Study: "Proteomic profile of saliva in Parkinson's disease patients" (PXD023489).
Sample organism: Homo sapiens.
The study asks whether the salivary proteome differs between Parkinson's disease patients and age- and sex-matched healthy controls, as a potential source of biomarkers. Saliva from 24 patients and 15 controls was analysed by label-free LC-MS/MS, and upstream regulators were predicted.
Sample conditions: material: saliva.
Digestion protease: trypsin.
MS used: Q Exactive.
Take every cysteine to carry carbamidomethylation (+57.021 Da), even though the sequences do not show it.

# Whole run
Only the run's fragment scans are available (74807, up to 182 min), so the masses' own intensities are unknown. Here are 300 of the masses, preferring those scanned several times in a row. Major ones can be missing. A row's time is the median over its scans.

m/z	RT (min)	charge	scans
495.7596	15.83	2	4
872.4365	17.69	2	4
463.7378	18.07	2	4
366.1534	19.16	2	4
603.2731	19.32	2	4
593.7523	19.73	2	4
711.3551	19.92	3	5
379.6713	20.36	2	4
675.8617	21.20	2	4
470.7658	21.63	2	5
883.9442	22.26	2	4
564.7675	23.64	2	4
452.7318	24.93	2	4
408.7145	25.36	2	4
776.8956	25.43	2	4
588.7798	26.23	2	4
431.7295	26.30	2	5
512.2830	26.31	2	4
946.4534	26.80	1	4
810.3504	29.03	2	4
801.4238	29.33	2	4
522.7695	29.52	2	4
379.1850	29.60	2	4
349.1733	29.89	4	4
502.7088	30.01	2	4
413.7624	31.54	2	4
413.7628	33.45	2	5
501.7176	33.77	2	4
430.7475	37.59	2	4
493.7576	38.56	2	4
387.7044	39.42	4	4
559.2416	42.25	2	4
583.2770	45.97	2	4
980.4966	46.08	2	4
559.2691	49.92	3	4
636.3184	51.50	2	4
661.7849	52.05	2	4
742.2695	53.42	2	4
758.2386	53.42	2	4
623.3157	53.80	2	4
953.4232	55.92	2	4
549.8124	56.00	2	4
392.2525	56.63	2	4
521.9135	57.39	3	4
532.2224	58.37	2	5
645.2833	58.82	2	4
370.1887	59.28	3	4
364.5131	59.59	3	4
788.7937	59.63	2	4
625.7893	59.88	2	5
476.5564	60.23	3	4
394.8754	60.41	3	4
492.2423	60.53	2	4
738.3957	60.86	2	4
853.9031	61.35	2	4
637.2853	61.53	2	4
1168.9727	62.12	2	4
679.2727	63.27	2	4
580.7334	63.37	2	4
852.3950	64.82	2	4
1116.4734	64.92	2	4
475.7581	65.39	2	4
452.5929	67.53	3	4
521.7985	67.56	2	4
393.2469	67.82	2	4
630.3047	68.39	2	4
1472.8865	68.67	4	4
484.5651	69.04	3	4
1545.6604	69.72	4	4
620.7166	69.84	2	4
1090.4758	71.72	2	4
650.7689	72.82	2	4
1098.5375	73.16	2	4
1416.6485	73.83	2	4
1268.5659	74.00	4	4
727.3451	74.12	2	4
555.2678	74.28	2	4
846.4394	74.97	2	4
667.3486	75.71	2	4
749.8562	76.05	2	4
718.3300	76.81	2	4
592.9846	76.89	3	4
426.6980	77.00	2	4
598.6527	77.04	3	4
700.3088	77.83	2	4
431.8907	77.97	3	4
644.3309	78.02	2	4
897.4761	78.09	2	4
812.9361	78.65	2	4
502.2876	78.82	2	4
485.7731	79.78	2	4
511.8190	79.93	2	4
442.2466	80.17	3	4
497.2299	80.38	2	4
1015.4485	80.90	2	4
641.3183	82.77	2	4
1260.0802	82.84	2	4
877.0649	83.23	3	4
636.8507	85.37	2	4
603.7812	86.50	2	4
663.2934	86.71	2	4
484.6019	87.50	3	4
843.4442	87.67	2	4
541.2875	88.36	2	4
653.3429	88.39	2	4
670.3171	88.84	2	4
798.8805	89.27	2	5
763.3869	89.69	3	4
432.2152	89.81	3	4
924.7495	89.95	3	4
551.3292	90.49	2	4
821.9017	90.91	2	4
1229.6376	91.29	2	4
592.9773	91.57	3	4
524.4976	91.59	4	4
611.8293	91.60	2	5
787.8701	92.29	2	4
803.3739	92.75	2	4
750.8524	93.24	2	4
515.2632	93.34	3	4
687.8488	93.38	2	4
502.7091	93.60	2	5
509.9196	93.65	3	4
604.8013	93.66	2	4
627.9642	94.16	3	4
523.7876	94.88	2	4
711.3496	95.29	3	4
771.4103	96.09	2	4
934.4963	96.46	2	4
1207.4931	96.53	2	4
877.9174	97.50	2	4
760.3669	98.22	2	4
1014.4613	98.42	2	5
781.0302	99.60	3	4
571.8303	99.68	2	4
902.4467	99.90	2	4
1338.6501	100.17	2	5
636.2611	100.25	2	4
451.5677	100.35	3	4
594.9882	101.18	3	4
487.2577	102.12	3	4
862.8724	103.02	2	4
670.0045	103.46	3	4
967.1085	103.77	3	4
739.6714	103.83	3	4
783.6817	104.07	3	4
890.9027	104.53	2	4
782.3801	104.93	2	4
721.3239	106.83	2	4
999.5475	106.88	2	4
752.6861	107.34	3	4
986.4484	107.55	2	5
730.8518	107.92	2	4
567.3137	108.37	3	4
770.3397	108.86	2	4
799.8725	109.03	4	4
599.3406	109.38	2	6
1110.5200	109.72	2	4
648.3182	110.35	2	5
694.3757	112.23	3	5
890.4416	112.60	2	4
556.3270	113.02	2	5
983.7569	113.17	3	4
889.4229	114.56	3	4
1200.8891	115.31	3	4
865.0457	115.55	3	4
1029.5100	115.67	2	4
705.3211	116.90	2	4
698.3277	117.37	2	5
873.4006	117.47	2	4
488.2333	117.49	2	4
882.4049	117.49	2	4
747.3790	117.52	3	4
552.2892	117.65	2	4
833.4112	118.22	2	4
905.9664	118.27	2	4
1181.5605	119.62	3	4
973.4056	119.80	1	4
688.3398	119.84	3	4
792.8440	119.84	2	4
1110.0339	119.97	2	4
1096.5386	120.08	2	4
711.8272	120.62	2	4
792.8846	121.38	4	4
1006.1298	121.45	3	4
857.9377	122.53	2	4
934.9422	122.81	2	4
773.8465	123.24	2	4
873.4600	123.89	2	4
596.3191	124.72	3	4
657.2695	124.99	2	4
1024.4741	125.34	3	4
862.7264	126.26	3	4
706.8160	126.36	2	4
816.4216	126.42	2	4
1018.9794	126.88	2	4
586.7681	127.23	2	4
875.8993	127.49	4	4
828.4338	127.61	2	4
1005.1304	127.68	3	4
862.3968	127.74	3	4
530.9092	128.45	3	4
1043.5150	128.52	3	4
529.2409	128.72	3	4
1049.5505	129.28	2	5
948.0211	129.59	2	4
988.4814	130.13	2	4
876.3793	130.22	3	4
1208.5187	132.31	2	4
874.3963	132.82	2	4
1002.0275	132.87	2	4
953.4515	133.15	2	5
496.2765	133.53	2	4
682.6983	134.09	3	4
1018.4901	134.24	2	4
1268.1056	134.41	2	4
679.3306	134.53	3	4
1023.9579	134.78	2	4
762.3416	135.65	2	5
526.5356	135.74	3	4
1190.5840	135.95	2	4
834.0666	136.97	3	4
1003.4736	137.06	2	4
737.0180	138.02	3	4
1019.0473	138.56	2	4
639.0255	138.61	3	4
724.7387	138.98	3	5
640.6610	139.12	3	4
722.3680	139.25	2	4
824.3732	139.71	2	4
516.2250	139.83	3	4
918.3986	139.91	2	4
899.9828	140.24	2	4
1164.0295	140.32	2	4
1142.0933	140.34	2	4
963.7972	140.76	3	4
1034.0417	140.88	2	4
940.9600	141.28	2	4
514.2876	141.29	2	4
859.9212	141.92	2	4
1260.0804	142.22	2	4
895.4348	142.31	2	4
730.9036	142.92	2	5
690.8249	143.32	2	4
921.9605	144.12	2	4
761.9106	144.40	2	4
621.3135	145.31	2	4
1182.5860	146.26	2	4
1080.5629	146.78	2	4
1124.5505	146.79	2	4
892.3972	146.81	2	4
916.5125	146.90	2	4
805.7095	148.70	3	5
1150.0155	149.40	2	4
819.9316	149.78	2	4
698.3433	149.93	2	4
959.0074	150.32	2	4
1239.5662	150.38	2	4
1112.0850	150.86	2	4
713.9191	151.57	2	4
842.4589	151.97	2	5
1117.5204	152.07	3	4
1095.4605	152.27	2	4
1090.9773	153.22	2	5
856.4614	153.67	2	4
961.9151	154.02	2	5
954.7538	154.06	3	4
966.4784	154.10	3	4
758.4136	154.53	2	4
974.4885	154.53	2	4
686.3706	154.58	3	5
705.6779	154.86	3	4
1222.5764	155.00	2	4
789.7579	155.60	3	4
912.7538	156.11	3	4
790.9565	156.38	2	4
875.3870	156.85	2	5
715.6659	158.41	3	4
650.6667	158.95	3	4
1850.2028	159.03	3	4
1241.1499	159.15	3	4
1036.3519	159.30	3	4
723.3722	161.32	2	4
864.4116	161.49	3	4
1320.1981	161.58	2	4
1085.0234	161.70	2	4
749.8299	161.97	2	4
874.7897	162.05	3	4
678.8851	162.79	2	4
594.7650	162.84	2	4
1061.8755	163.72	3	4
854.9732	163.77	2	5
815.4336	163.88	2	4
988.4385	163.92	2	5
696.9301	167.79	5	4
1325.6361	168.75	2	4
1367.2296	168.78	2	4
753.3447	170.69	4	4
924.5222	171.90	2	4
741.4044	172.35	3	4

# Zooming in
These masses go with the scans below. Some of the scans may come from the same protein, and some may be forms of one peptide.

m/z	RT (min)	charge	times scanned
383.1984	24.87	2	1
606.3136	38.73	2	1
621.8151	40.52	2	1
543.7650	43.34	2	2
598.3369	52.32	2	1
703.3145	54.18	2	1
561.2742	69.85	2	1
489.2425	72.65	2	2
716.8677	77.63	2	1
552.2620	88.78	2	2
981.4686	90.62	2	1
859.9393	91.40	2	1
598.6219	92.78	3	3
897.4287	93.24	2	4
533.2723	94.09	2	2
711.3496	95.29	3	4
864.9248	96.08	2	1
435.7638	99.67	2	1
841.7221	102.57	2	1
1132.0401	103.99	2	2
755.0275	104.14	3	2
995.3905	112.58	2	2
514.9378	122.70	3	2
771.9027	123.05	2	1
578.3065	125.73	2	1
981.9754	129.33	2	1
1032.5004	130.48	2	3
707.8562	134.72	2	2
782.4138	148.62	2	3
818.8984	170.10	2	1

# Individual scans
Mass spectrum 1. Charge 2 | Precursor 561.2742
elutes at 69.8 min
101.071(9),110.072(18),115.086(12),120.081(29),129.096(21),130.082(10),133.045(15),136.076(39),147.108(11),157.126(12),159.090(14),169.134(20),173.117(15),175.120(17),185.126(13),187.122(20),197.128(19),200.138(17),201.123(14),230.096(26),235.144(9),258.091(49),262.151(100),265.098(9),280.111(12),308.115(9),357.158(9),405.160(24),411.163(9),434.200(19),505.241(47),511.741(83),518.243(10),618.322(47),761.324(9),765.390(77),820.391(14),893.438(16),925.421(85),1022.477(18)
Candidate peptides:
1. VPCFLAGDSR - 99%
Protein: Lactoperoxidase (LPO, P22079)
Labelled peaks:
| m/z | ion |
|---|---|
| 120.08 | imm. F |
| 169.13 | a2 |
| 175.12 | y1 |
| 197.13 | b2 |
| 230.10 | int PC-CO |
| 258.09 | int PC |
| 262.15 | y2 |
| 357.16 | b3 |
| 405.16 | int PCF |
| 434.20 | y4 |
| 505.24 | y5 |
| 511.74 | y9²⁺ |
| 518.24 | int PCFL |
| 618.32 | y6 |
| 765.39 | y7 |
| 925.42 | y8 |
| 1022.48 | y9 |

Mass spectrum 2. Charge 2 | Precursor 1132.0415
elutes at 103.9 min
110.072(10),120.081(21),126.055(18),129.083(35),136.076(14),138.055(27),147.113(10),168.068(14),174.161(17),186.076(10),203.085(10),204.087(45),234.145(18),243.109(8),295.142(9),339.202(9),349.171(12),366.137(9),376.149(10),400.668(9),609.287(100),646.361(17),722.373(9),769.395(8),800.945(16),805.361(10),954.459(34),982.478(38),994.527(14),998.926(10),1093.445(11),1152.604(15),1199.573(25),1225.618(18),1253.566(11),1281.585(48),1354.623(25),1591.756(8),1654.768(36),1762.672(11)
Candidate peptides:
1. MAVNQEVSDHGLPYLPYDSK - 90%
Protein: Lactoperoxidase (LPO, P22079)
Labelled peaks:
| m/z | ion |
|---|---|
| 110.07 | imm. H |
| 136.08 | imm. Y |
| 147.11 | y1 |
| 203.09 | b2 |
| 234.15 | y2 |
| 243.11 | int NQ |
| 349.17 | y3 |
| 376.15 | int PYD |
| 609.29 | y5 |
| 722.37 | y6 |
| 982.48 | y8 |
| 1152.60 | y10 |
| 1281.59 | b12 |
| 1654.77 | b15 |

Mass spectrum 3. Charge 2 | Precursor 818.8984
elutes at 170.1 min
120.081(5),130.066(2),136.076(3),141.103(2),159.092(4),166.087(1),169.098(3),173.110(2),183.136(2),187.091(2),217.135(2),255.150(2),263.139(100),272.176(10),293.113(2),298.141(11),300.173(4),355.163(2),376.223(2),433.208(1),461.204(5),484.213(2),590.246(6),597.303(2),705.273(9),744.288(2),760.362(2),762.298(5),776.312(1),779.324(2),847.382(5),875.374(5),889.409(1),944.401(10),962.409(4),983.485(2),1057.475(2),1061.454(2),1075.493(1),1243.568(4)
Candidate peptides:
1. WLPAEYEDGLSLPF - 99%
Protein: Lactoperoxidase (LPO, P22079) (or a close relative)
Labelled peaks:
| m/z | ion |
|---|---|
| 120.08 | imm. F |
| 136.08 | imm. Y |
| 141.10 | int PA-CO |
| 159.09 | imm. W |
| 166.09 | y1 |
| 169.10 | int PA |
| 263.14 | y2 |
| 272.18 | a2 |
| 293.11 | int EY |
| 298.14 | int PAE |
| 300.17 | b2 |
| 376.22 | y3 |
| 461.20 | int PAEY |
| 590.25 | int PAEYE |
| 597.30 | b5 |
| 705.27 | int PAEYED |
| 760.36 | b6 |
| 889.41 | b7 |
| 1061.45 | b9 |
| 1243.57 | b11-H2O |

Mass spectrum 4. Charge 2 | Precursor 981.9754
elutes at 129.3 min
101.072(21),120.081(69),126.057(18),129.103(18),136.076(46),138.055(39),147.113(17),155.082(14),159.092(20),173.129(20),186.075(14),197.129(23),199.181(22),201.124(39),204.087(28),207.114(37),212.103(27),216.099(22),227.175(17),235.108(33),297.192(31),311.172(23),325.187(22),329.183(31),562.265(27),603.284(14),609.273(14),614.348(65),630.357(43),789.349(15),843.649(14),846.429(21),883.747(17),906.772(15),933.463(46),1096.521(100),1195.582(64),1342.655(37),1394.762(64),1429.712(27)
Candidate peptides:
1. SFLDASFVYSSEPSLASR - 90%
Protein: Lactoperoxidase (LPO, P22079)
Labelled peaks:
| m/z | ion |
|---|---|
| 120.08 | imm. F |
| 136.08 | imm. Y |
| 173.13 | int SL-CO |
| 201.12 | int SL |
| 207.11 | a2 |
| 235.11 | b2 |
| 603.28 | b6-H2O |
| 630.36 | y6 |
| 846.43 | y8 |
| 933.46 | y9 |
| 1096.52 | y10 |
| 1195.58 | y11 |
| 1342.66 | y12 |
| 1429.71 | y13 |

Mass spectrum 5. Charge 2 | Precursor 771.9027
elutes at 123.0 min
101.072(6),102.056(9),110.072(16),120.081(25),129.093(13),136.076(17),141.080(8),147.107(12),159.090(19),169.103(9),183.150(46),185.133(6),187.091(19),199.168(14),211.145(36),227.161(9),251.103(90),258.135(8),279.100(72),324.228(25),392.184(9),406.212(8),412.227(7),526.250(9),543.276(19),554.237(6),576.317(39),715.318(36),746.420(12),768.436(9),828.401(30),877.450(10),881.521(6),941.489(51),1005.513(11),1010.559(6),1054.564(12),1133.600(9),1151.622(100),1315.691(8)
Candidate peptides:
1. DYLPILLGDHMQK - 99%
Protein: Lactoperoxidase (LPO, P22079)
Labelled peaks:
| m/z | ion |
|---|---|
| 101.07 | imm. Q |
| 110.07 | imm. H |
| 136.08 | imm. Y |
| 183.15 | int LP-CO |
| 211.15 | int LP |
| 251.10 | a2 |
| 279.10 | b2 |
| 324.23 | int LPI |
| 392.18 | b3 |
| 406.21 | y3 |
| 526.25 | y4-NH3 |
| 543.28 | y4 |
| 576.32 | y10²⁺ |
| 715.32 | y6 |
| 828.40 | y7 |
| 941.49 | y8 |
| 1054.56 | y9 |
| 1133.60 | y10-H2O |
| 1151.62 | y10 |

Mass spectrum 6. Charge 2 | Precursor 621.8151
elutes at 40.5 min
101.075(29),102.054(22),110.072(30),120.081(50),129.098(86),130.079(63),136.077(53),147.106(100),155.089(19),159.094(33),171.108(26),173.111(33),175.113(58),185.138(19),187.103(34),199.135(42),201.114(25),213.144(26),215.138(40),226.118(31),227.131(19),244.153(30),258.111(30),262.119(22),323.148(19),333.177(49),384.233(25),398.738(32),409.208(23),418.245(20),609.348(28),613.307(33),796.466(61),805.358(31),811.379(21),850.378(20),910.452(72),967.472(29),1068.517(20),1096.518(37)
Candidate peptides:
1. RLNPQWDGEK - 99%
Protein: Lactoperoxidase (LPO, P22079)
Labelled peaks:
| m/z | ion |
|---|---|
| 102.05 | imm. E |
| 159.09 | imm. W |
| 333.18 | y3 |
| 384.23 | b3 |
| 609.35 | b5 |
| 613.31 | prec-NH3²⁺ |
| 910.45 | b7 |
| 967.47 | b8 |
| 1068.52 | y9-H2O |
| 1096.52 | b9 |

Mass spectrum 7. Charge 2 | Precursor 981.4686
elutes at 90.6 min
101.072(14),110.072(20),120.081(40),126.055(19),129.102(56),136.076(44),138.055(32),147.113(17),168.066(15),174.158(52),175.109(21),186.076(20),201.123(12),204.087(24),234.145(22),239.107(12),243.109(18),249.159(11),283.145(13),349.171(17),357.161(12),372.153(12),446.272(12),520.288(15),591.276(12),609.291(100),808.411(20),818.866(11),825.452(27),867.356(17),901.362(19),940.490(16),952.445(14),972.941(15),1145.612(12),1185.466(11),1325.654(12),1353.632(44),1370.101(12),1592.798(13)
Relative to scan 2, the neutral mass is about 301.15 Da lighter. Shared peaks include scan 2's y1, y2, y3 and y5. Shifted by that mass: that scan's b15 to 1353.63 (b12 here).
Candidate peptides:
1. NQEVSDHGLPYLPYDSK - 80%
Protein: Lactoperoxidase (LPO, P22079), if the peptide is right
Labelled peaks:
| m/z | ion |
|---|---|
| 101.07 | imm. Q |
| 110.07 | imm. H |
| 129.10 | y1-H2O |
| 136.08 | imm. Y |
| 147.11 | y1 |
| 234.15 | y2 |
| 243.11 | b2 |
| 349.17 | y3 |
| 372.15 | b3 |
| 591.28 | y5-H2O |
| 609.29 | y5 |
| 867.36 | b8 |
| 972.94 | prec-NH3²⁺ |
| 1325.65 | a12 |
| 1353.63 | b12 |

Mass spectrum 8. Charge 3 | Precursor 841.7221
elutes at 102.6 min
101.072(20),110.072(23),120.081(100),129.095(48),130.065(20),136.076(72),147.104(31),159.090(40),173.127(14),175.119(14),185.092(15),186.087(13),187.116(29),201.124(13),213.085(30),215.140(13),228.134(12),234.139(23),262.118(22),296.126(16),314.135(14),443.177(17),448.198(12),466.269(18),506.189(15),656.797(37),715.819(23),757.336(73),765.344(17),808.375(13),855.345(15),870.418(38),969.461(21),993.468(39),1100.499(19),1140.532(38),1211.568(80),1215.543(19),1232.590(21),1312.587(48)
Candidate peptides:
1. GQIVDHDLDFAPDTELGSSEYSK - 90%
Protein: Lactoperoxidase (LPO, P22079)
Labelled peaks:
| m/z | ion |
|---|---|
| 101.07 | imm. Q |
| 110.07 | imm. H |
| 120.08 | imm. F |
| 136.08 | imm. Y |
| 185.09 | int PD-CO |
| 186.09 | b2 |
| 213.09 | int PD |
| 296.13 | int PDT-H2O |
| 314.14 | int PDT |
| 443.18 | int PDTE |
| 656.80 | y12²⁺ |
| 757.34 | y7 |
| 765.34 | b7 |
| 870.42 | y8 |
| 993.47 | b9 |
| 1100.50 | y10 |
| 1140.53 | b10 |
| 1211.57 | b11 |
| 1215.54 | y11 |
| 1312.59 | y12 |

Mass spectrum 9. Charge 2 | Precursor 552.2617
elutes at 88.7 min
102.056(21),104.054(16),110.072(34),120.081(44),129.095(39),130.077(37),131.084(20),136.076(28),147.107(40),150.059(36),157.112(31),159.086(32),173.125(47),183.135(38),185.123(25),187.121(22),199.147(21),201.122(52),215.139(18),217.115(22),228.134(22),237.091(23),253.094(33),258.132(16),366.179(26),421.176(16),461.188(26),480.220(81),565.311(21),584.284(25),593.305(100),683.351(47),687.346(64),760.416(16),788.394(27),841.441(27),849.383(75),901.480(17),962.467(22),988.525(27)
Candidate peptides:
1. FGHLEVPSSM - 75%
Protein: Lactoperoxidase (LPO, P22079), if the peptide is right
Labelled peaks:
| m/z | ion |
|---|---|
| 102.06 | imm. E |
| 104.05 | imm. M |
| 110.07 | imm. H |
| 120.08 | imm. F |
| 150.06 | y1 |
| 237.09 | y2 |
| 421.18 | y4 |
| 584.28 | b5 |
| 683.35 | b6 |

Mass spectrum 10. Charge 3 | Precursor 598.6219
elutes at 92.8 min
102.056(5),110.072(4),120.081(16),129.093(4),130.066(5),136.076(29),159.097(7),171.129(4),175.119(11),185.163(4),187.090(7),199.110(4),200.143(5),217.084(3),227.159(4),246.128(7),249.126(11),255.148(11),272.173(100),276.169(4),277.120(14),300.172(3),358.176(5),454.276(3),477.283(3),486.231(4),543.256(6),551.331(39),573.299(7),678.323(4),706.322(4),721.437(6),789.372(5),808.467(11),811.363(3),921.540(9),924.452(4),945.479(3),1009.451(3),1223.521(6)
Candidate peptides:
1. WIPPYQGYSESVDPR - 90%
Protein: Lactoperoxidase (LPO, P22079)
Labelled peaks:
| m/z | ion |
|---|---|
| 102.06 | imm. E |
| 136.08 | imm. Y |
| 175.12 | y1 |
| 255.15 | y2-NH3 |
| 272.17 | y2 |
| 300.17 | b2 |
| 358.18 | int PPY |
| 543.26 | int PPYQG |
| 573.30 | y5 |
| 706.32 | int PPYQGY |
| 789.37 | y7 |
| 1009.45 | y9 |

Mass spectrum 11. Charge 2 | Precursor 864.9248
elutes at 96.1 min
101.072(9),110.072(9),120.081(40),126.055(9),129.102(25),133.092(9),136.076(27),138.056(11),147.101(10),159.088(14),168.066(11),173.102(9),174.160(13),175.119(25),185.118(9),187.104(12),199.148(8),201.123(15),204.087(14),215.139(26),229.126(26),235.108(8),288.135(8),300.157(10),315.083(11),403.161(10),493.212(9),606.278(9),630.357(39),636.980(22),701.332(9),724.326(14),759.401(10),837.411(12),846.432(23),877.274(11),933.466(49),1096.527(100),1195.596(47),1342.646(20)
Relative to scan 4, this peptide measures about 234.10 Da lighter. Shared peaks include that scan's y6, y8, y9, y10 and y11.
Candidate peptides:
1. LDASFVYSSEPSLASR - 99%
Protein: Lactoperoxidase (LPO, P22079)
Labelled peaks:
| m/z | ion |
|---|---|
| 120.08 | imm. F |
| 136.08 | imm. Y |
| 175.12 | y1 |
| 201.12 | a2 |
| 235.11 | int SF |
| 300.16 | b3 |
| 630.36 | y6 |
| 759.40 | y7 |
| 846.43 | y8 |
| 933.47 | y9 |
| 1096.53 | y10 |
| 1195.60 | y11 |

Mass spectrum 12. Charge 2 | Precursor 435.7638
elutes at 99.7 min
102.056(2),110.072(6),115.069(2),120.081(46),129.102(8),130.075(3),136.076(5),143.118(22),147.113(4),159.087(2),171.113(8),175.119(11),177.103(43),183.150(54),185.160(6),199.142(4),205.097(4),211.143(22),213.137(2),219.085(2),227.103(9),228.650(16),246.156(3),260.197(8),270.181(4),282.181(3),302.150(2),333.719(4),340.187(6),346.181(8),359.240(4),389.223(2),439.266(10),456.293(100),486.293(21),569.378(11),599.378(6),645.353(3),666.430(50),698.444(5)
Candidate peptides:
1. GFPLPLAR - 99%
Protein: Lactoperoxidase (LPO, P22079)
Labelled peaks:
| m/z | ion |
|---|---|
| 120.08 | imm. F |
| 175.12 | y1 |
| 177.10 | a2 |
| 183.15 | int PL-CO |
| 205.10 | b2 |
| 211.14 | int PL |
| 228.65 | y4²⁺ |
| 246.16 | y2 |
| 282.18 | int PLA |
| 302.15 | b3 |
| 333.72 | y6²⁺ |
| 359.24 | y3 |
| 439.27 | y4-NH3 |
| 456.29 | y4 |
| 569.38 | y5 |
| 666.43 | y6 |

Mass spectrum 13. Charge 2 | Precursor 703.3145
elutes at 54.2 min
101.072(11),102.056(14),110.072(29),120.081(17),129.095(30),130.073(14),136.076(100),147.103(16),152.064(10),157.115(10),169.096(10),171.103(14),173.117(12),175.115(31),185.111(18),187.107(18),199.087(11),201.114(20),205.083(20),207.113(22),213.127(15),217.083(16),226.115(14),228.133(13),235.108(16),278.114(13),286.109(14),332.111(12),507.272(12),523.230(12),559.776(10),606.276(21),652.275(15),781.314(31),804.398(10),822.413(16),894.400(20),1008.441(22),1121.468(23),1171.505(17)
Candidate peptides:
1. LGAHQLDSYSEDA - 80%
Protein: Prostasin (PRSS8, Q16651), if the peptide is right
Labelled peaks:
| m/z | ion |
|---|---|
| 101.07 | imm. Q |
| 102.06 | imm. E |
| 110.07 | imm. H |
| 136.08 | imm. Y |
| 205.08 | y2 |
| 332.11 | int SED |
| 507.27 | b5 |
| 804.40 | b8-H2O |
| 822.41 | b8 |

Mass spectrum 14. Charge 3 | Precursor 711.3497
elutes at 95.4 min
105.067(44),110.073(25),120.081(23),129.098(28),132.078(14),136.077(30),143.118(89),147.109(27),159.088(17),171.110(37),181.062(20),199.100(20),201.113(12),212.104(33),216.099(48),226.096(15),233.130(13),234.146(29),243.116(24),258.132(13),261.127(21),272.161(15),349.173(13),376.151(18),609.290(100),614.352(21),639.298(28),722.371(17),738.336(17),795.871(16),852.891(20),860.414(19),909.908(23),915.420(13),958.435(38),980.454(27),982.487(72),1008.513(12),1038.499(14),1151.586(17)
Compared with scan 2, this peptide measures about 131.04 Da lighter. Recurring here: that scan's y2, y3, y5, y6 and y8.
Candidate peptides:
1. AVNQEVSDHGLPYLPYDSK - 90%
Protein: Lactoperoxidase (LPO, P22079)
Labelled peaks:
| m/z | ion |
|---|---|
| 110.07 | imm. H |
| 136.08 | imm. Y |
| 143.12 | a2 |
| 171.11 | b2 |
| 234.15 | y2 |
| 349.17 | y3 |
| 376.15 | int PYD |
| 609.29 | y5 |
| 722.37 | y6 |
| 860.41 | y15²⁺ |
| 980.45 | b9 |
| 982.49 | y8 |

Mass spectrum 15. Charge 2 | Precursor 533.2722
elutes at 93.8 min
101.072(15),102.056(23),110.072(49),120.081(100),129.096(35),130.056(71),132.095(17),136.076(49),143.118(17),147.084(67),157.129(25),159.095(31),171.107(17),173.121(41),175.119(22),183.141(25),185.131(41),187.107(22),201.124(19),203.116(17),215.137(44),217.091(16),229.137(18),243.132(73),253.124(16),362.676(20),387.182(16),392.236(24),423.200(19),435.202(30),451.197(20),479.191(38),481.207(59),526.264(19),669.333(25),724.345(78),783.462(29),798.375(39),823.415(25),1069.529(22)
Candidate peptides:
1. LEVPSSMFR - 50%
Protein: Lactoperoxidase (LPO, P22079), if the peptide is right
Labelled peaks:
| m/z | ion |
|---|---|
| 102.06 | imm. E |
| 120.08 | imm. F |
| 175.12 | y1 |
| 215.14 | a2 |
| 243.13 | b2 |
| 362.68 | y6²⁺ |
| 724.35 | y6 |
| 823.42 | y7 |

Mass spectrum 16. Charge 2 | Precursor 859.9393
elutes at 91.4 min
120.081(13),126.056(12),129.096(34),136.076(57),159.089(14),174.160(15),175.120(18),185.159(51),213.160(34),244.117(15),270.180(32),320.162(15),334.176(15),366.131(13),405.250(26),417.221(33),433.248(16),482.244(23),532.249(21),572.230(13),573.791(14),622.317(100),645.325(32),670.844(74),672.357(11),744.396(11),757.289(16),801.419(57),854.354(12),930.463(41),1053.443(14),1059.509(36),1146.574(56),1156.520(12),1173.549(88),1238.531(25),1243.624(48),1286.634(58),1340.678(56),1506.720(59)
Candidate peptides:
1. IVGYLNEEGVLDQNR - 99%
Protein: Lactoperoxidase (LPO, P22079)
Labelled peaks:
| m/z | ion |
|---|---|
| 136.08 | imm. Y |
| 175.12 | y1 |
| 213.16 | b2 |
| 270.18 | b3 |
| 320.16 | int VGY |
| 334.18 | int GYL |
| 405.25 | a4 |
| 417.22 | y3 |
| 433.25 | b4 |
| 532.25 | y4 |
| 645.33 | y5 |
| 744.40 | y6 |
| 801.42 | y7 |
| 930.46 | y8 |
| 1059.51 | y9 |
| 1156.52 | y10-NH3 |
| 1173.55 | y10 |
| 1286.63 | y11 |
| 1506.72 | y13 |

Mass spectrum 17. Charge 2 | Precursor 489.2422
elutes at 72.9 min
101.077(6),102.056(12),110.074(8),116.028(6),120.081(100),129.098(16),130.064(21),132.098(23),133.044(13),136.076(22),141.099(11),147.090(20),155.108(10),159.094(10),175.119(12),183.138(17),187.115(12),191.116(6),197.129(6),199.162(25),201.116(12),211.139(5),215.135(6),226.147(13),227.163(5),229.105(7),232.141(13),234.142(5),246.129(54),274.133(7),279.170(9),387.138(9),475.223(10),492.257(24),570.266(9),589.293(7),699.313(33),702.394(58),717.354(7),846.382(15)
Candidate peptides:
1. KPSPCEFI - 45%
Protein: Lactoperoxidase (LPO, P22079), if the peptide is right
Labelled peaks:
| m/z | ion |
|---|---|
| 102.06 | imm. E |
| 120.08 | imm. F |
| 133.04 | imm. C(cam) |
| 279.17 | y2 |
| 570.27 | b5 |
| 699.31 | b6 |
| 846.38 | b7 |

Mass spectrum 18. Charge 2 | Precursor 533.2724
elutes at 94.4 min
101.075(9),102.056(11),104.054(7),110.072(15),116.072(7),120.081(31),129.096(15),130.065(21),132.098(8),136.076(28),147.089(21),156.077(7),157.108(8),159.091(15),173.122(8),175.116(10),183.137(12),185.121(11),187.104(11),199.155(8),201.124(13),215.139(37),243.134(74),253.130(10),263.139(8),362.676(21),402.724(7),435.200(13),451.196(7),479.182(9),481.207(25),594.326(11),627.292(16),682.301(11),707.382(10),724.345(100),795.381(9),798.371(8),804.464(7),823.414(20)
Candidate peptides:
1. LEVPSSMFR - 99%
Protein: Lactoperoxidase (LPO, P22079)
Labelled peaks:
| m/z | ion |
|---|---|
| 102.06 | imm. E |
| 104.05 | imm. M |
| 120.08 | imm. F |
| 157.11 | y1-H2O |
| 215.14 | a2 |
| 243.13 | b2 |
| 362.68 | y6²⁺ |
| 627.29 | y5 |
| 724.35 | y6 |
| 823.41 | y7 |

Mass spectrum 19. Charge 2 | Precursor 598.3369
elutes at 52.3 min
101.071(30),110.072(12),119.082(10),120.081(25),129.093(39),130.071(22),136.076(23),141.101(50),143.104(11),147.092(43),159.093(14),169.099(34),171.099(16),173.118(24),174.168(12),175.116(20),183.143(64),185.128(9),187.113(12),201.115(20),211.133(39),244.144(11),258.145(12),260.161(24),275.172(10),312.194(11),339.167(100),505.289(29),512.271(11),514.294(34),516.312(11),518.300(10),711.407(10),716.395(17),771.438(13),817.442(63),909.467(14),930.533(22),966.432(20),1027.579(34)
Candidate peptides:
1. PAPLTAEIQQK - 99%
Protein: Dipeptidyl peptidase 1 (CTSC, P53634)
Labelled peaks:
| m/z | ion |
|---|---|
| 101.07 | imm. Q |
| 141.10 | a2 |
| 169.10 | b2 |
| 258.15 | y2-NH3 |
| 275.17 | y2 |
| 312.19 | int PLT |
| 505.29 | y9-H2O²⁺ |
| 512.27 | int PLTAE |
| 514.29 | y9²⁺ |
| 516.31 | y4 |
| 716.40 | y6 |
| 817.44 | y7 |
| 930.53 | y8 |
| 1027.58 | y9 |

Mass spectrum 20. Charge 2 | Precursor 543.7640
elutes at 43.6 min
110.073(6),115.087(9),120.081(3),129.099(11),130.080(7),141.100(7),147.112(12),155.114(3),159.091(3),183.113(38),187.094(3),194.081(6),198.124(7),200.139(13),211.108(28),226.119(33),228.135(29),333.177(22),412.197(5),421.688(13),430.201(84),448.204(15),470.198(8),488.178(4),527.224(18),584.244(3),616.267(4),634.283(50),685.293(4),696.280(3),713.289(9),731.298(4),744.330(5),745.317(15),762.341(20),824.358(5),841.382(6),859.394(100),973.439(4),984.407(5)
Candidate peptides:
1. LNPQWDGEK - 99%
Protein: Lactoperoxidase (LPO, P22079)
Labelled peaks:
| m/z | ion |
|---|---|
| 147.11 | y1 |
| 159.09 | imm. W |
| 198.12 | int PQ-CO |
| 200.14 | a2 |
| 211.11 | b2-NH3 |
| 226.12 | int PQ |
| 228.14 | b2 |
| 333.18 | y3 |
| 412.20 | int PQW |
| 421.69 | y7-NH3²⁺ |
| 430.20 | y7²⁺ |
| 448.20 | y4 |
| 488.18 | int WDGE |
| 527.22 | int PQWD |
| 584.24 | int PQWDG |
| 616.27 | y5-H2O |
| 634.28 | y5 |
| 713.29 | int PQWDGE |
| 744.33 | y6-H2O |
| 745.32 | y6-NH3 |
| 762.34 | y6 |
| 841.38 | y7-H2O |
| 859.39 | y7 |
| 973.44 | y8 |

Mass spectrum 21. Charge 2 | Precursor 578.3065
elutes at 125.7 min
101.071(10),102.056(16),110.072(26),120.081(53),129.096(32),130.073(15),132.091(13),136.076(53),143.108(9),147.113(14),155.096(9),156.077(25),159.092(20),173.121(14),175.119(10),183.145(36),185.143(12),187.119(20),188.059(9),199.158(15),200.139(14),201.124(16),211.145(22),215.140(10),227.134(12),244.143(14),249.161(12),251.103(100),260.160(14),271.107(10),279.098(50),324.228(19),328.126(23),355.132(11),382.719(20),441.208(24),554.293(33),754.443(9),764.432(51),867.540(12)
Relative to scan 5, this peptide measures about 387.19 Da lighter. Recurring here: scan 5's b2. Moved by the same mass: scan 5's y4 to 156.08 (y1 here), y6 to 328.13 (y3 here), y7 to 441.21 (y4 here), y8 to 554.29 (y5 here), y10 to 764.43 (y7 here).
Candidate peptides:
1. DYLPILLGDH - 99%
Protein: Lactoperoxidase (LPO, P22079)
Labelled peaks:
| m/z | ion |
|---|---|
| 110.07 | imm. H |
| 136.08 | imm. Y |
| 156.08 | y1 |
| 211.15 | int LP |
| 251.10 | a2 |
| 271.11 | y2 |
| 279.10 | b2 |
| 324.23 | int LPI |
| 328.13 | y3 |
| 382.72 | y7²⁺ |
| 441.21 | y4 |
| 554.29 | y5 |
| 764.43 | y7 |

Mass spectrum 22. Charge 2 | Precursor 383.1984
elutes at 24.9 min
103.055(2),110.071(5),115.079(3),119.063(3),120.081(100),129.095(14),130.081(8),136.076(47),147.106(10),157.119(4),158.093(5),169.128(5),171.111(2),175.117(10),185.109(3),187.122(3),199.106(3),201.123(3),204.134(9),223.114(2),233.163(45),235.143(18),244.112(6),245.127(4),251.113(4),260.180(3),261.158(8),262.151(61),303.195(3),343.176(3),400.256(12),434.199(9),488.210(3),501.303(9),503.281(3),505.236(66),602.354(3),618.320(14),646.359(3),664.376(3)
Against scan 1, this peptide measures about 356.15 Da lighter. Recurring here: scan 1's y1, y2, y4, y5 and y6.
Candidate peptides:
1. FLAGDSR - 99%
Protein: Lactoperoxidase (LPO, P22079)
Labelled peaks:
| m/z | ion |
|---|---|
| 120.08 | imm. F |
| 158.09 | y1-NH3 |
| 175.12 | y1 |
| 233.16 | a2 |
| 245.13 | y2-NH3 |
| 261.16 | b2 |
| 262.15 | y2 |
| 434.20 | y4 |
| 488.21 | y5-NH3 |
| 505.24 | y5 |
| 618.32 | y6 |

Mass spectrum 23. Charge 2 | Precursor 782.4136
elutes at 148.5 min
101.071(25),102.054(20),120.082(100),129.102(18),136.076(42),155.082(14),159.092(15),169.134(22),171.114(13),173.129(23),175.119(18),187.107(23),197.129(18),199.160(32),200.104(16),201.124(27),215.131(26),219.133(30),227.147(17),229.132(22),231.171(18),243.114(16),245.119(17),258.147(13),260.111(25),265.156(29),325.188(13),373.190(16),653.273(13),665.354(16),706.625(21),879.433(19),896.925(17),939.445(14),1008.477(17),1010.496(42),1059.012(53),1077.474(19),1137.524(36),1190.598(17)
Candidate peptides:
1. DPDEPVLLEEPVVL - 70%
Protein: Aldo-keto reductase family 1 member A1 (AKR1A1, P14550), if the peptide is right
Labelled peaks:
| m/z | ion |
|---|---|
| 102.05 | imm. E |
| 231.17 | y2 |
| 653.27 | b6 |
| 879.43 | b8 |
| 1008.48 | b9 |
| 1137.52 | b10 |

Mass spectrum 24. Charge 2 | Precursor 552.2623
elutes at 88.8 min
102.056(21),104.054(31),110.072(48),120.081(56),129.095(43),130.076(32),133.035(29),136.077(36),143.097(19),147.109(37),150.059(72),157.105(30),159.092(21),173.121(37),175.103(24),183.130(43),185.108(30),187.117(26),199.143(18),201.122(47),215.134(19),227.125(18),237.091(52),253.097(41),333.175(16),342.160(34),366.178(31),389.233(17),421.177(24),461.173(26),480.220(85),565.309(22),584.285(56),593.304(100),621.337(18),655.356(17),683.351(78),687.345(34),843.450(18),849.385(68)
Candidate peptides:
1. FGHLEVPSSM - 99%
Protein: Lactoperoxidase (LPO, P22079)
Labelled peaks:
| m/z | ion |
|---|---|
| 102.06 | imm. E |
| 104.05 | imm. M |
| 110.07 | imm. H |
| 120.08 | imm. F |
| 150.06 | y1 |
| 237.09 | y2 |
| 333.18 | b6-H2O²⁺ |
| 342.16 | b3 |
| 421.18 | y4 |
| 584.29 | b5 |
| 655.36 | a6 |
| 683.35 | b6 |

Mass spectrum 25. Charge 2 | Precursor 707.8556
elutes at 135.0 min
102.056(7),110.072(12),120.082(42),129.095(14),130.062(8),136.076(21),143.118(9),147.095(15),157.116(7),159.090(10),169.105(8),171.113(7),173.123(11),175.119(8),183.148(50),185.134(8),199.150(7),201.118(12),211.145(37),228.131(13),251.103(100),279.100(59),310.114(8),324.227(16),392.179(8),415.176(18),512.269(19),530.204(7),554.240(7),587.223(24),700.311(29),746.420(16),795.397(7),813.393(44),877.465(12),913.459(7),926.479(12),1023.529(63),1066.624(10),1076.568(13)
Against scan 5, the neutral mass is about 128.09 Da lighter. Shared peaks include that scan's b2 and b3. Shifted by that mass: scan 5's y4 to 415.18 (y3 here), y6 to 587.22 (y5 here), y7 to 700.31 (y6 here), y8 to 813.39 (y7 here), y9 to 926.48 (y8 here).
Candidate peptides:
1. DYLPILLGDHMQ - 99%
Protein: Lactoperoxidase (LPO, P22079)
Labelled peaks:
| m/z | ion |
|---|---|
| 110.07 | imm. H |
| 136.08 | imm. Y |
| 143.12 | int LG-CO |
| 171.11 | int LG |
| 183.15 | int LP-CO |
| 211.15 | int LP |
| 251.10 | a2 |
| 279.10 | b2 |
| 310.11 | int GDH |
| 324.23 | int LPI |
| 392.18 | b3 |
| 415.18 | y3 |
| 512.27 | y9²⁺ |
| 530.20 | y4 |
| 587.22 | y5 |
| 700.31 | y6 |
| 813.39 | y7 |
| 926.48 | y8 |
| 1023.53 | y9 |

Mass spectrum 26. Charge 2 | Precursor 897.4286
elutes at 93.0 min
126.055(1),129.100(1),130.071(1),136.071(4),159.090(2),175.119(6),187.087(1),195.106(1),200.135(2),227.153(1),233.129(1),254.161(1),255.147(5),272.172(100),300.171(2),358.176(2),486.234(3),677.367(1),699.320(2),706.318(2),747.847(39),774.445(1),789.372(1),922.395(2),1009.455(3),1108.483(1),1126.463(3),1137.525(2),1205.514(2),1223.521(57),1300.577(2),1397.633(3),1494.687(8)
The same neutral mass as scan 10, at another charge and at about the same time. Shared peaks include scan 10's b2, y1, y2, y7 and y9.
Candidate peptides:
1. WIPPYQGYSESVDPR - 99%
Protein: Lactoperoxidase (LPO, P22079)
Labelled peaks:
| m/z | ion |
|---|---|
| 159.09 | imm. W |
| 175.12 | y1 |
| 254.16 | y2-H2O |
| 255.15 | y2-NH3 |
| 272.17 | y2 |
| 300.17 | b2 |
| 358.18 | int PPY |
| 486.23 | int PPYQ |
| 699.32 | y12²⁺ |
| 706.32 | int PPYQGY |
| 747.85 | y13²⁺ |
| 789.37 | y7 |
| 1009.46 | y9 |
| 1137.53 | y10 |
| 1300.58 | y11 |
| 1397.63 | y12 |
| 1494.69 | y13 |

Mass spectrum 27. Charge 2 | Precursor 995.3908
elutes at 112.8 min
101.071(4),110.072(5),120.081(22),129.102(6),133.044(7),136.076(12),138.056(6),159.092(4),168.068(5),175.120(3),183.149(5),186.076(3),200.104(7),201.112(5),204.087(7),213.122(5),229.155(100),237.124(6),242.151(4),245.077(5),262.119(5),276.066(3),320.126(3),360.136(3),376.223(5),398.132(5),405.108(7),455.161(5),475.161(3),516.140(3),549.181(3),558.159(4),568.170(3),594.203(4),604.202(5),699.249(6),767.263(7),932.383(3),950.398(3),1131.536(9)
Candidate peptides:
1. AQCDEYCIQGDNCFPI - 99%
Protein: Lactoperoxidase (LPO, P22079)
Labelled peaks:
| m/z | ion |
|---|---|
| 101.07 | imm. Q |
| 120.08 | imm. F |
| 133.04 | imm. C(cam) |
| 136.08 | imm. Y |
| 200.10 | b2 |
| 229.16 | y2 |
| 242.15 | int IQ |
| 245.08 | int DE |
| 276.07 | int CD |
| 360.14 | b3 |
| 376.22 | y3 |
| 405.11 | int CDE |
| 475.16 | b4 |
| 568.17 | int CDEY |
| 604.20 | b5 |
| 767.26 | b6 |
| 932.38 | y8-H2O |
| 950.40 | y8 |

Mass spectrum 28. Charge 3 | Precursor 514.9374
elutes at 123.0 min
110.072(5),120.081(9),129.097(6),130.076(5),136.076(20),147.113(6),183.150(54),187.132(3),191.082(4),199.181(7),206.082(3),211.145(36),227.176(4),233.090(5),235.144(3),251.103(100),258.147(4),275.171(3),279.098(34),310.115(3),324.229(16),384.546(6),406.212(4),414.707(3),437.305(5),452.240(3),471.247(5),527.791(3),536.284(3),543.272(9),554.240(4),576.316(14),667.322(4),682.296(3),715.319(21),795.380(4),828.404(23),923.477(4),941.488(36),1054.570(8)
The same neutral mass as scan 5, in a different charge state and at about the same time. The peaks in common include that scan's b2, y3, y4, y6, y7, y8, y9 and y10²⁺.
Candidate peptides:
1. DYLPILLGDHMQK - 99%
Protein: Lactoperoxidase (LPO, P22079)
Labelled peaks:
| m/z | ion |
|---|---|
| 110.07 | imm. H |
| 136.08 | imm. Y |
| 147.11 | y1 |
| 183.15 | int LP-CO |
| 199.18 | int IL-CO |
| 211.15 | int LP |
| 227.18 | int IL |
| 251.10 | a2 |
| 258.15 | y2-NH3 |
| 275.17 | y2 |
| 279.10 | b2 |
| 310.12 | int GDH |
| 324.23 | int LPI |
| 384.55 | y10³⁺ |
| 406.21 | y3 |
| 414.71 | y7²⁺ |
| 471.25 | y8²⁺ |
| 527.79 | y9²⁺ |
| 543.27 | y4 |
| 576.32 | y10²⁺ |
| 715.32 | y6 |
| 828.40 | y7 |
| 923.48 | y8-H2O |
| 941.49 | y8 |
| 1054.57 | y9 |

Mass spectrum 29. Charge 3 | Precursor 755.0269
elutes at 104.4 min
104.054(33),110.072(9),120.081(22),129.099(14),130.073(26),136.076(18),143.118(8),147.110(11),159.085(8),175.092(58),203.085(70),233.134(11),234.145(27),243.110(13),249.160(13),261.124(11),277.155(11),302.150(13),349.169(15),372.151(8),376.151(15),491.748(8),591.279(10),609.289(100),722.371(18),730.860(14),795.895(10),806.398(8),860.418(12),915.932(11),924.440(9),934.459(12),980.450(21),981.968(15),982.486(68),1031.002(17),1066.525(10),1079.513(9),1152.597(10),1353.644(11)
Same neutral mass as scan 2, in a different charge state. Shared peaks include scan 2's b2, y2, y3, y5, y6, y8 and y10.
Candidate peptides:
1. MAVNQEVSDHGLPYLPYDSK - 99%
Protein: Lactoperoxidase (LPO, P22079)
Labelled peaks:
| m/z | ion |
|---|---|
| 104.05 | imm. M |
| 110.07 | imm. H |
| 136.08 | imm. Y |
| 175.09 | y3²⁺ |
| 203.09 | b2 |
| 234.15 | y2 |
| 243.11 | int NQ |
| 249.16 | int YL-CO |
| 261.12 | int PY |
| 277.16 | int YL |
| 302.15 | b3 |
| 349.17 | y3 |
| 372.15 | int NQE |
| 376.15 | int PYD |
| 491.75 | y8²⁺ |
| 591.28 | y5-H2O |
| 609.29 | y5 |
| 722.37 | y6 |
| 795.90 | y14²⁺ |
| 860.42 | y15²⁺ |
| 915.93 | y16-NH3²⁺ |
| 924.44 | y16²⁺ |
| 982.49 | y8 |
| 1031.00 | y18²⁺ |
| 1066.53 | y19²⁺ |
| 1152.60 | y10 |

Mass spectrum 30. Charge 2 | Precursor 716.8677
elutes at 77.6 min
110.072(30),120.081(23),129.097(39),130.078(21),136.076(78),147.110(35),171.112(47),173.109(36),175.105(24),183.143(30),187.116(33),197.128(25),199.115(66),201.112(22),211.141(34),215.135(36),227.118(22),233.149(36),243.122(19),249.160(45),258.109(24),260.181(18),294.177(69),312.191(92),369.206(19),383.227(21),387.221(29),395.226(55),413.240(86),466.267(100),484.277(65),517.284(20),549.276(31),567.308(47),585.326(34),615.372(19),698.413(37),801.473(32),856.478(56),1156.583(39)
Candidate peptides:
1. IYGNEPEIGEALK - 60%
Protein: Aldo-keto reductase family 1 member A1 (AKR1A1, P14550), if the peptide is right
Labelled peaks:
| m/z | ion |
|---|---|
| 136.08 | imm. Y |
| 249.16 | a2 |
| 856.48 | y8 |
| 1156.58 | y11 |

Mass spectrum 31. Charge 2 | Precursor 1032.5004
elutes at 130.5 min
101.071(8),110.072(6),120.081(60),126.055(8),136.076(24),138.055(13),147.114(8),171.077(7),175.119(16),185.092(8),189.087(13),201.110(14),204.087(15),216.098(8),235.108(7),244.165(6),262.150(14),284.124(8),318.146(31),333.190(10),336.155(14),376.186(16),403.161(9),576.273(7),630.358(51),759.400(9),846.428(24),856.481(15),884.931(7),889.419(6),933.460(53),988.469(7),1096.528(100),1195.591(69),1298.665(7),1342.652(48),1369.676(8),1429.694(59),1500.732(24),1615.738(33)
Against scan 4, the neutral mass is about 101.05 Da heavier. Recurring here: that scan's y6, y8, y9, y10, y11, y12 and y13. Shifted by that mass: that scan's b2 to 336.16 (b3 here).
Candidate peptides:
1. TSFLDASFVYSSEPSLASR - 99%
Protein: Lactoperoxidase (LPO, P22079)
Labelled peaks:
| m/z | ion |
|---|---|
| 120.08 | imm. F |
| 136.08 | imm. Y |
| 171.08 | b2-H2O |
| 175.12 | y1 |
| 185.09 | int PS |
| 189.09 | b2 |
| 235.11 | int SF |
| 262.15 | y2 |
| 318.15 | b3-H2O |
| 333.19 | y3 |
| 336.16 | b3 |
| 376.19 | int FLD |
| 630.36 | y6 |
| 759.40 | y7 |
| 846.43 | y8 |
| 933.46 | y9 |
| 1096.53 | y10 |
| 1195.59 | y11 |
| 1342.65 | y12 |
| 1429.69 | y13 |
| 1500.73 | y14 |
| 1615.74 | y15 |

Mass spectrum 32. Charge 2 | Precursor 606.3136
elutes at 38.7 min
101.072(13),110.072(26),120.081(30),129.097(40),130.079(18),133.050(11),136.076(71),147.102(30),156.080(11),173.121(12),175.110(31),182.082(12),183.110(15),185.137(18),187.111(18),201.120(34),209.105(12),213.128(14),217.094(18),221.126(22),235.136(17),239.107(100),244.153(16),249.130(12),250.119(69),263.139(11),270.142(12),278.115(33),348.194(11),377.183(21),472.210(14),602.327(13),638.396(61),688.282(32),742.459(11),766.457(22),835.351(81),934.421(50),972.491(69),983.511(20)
Candidate peptides:
1. EVGCGAPAPVVR - 65%
Protein: Lactoperoxidase (LPO, P22079), if the peptide is right
Labelled peaks:
| m/z | ion |
|---|---|
| 201.12 | a2 |
| 638.40 | y6 |
| 766.46 | y8 |
| 983.51 | y10 |

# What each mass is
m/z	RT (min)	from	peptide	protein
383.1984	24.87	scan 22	FLAGDSR	LPO
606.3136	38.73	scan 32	EVGCGAPAPVVR (uncertain)	LPO, if the peptide is right
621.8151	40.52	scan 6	RLNPQWDGEK	LPO
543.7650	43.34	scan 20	LNPQWDGEK	LPO
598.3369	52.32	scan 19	PAPLTAEIQQK	CTSC
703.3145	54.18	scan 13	LGAHQLDSYSEDA (uncertain)	PRSS8, if the peptide is right
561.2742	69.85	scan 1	VPCFLAGDSR	LPO
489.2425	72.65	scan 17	KPSPCEFI (only a guess)	LPO, if the peptide is right
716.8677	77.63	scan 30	IYGNEPEIGEALK (uncertain)	AKR1A1, if the peptide is right
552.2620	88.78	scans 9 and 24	FGHLEVPSSM	LPO
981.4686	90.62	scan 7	NQEVSDHGLPYLPYDSK (uncertain)	LPO, if the peptide is right
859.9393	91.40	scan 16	IVGYLNEEGVLDQNR	LPO
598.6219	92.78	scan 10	WIPPYQGYSESVDPR	LPO
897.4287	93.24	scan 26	WIPPYQGYSESVDPR	LPO
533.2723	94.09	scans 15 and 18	LEVPSSMFR	LPO
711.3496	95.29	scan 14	AVNQEVSDHGLPYLPYDSK	LPO
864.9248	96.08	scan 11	LDASFVYSSEPSLASR	LPO
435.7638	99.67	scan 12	GFPLPLAR	LPO
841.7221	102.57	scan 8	GQIVDHDLDFAPDTELGSSEYSK	LPO
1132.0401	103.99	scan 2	MAVNQEVSDHGLPYLPYDSK	LPO
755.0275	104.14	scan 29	MAVNQEVSDHGLPYLPYDSK	LPO
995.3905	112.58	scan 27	AQCDEYCIQGDNCFPI	LPO
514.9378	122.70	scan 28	DYLPILLGDHMQK	LPO
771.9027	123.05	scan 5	DYLPILLGDHMQK	LPO
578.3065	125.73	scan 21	DYLPILLGDH	LPO
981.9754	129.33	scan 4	SFLDASFVYSSEPSLASR	LPO
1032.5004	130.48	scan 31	TSFLDASFVYSSEPSLASR	LPO
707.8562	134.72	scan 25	DYLPILLGDHMQ	LPO
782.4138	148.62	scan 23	DPDEPVLLEEPVVL (uncertain)	AKR1A1, if the peptide is right
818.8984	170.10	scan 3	WLPAEYEDGLSLPF	LPO (or a close relative)

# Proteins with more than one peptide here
- Scans 1, 2, 3, 4, 5, 6, 8, 10, 11, 12, 14, 16, 18, 20, 21, 22, 24, 25, 26, 27, 28, 29 and 31: 20 peptides of Lactoperoxidase (LPO, P22079). These scans cover residues 163-176, 186-193, 199-213, 221-259, 301-319, 330-349, 363-372, 399-408, 428-455 and 466-477 of its 712 residues. 1 of the peptides could also come from a close relative. Scans 7, 9, 15, 17 and 32 may belong here too.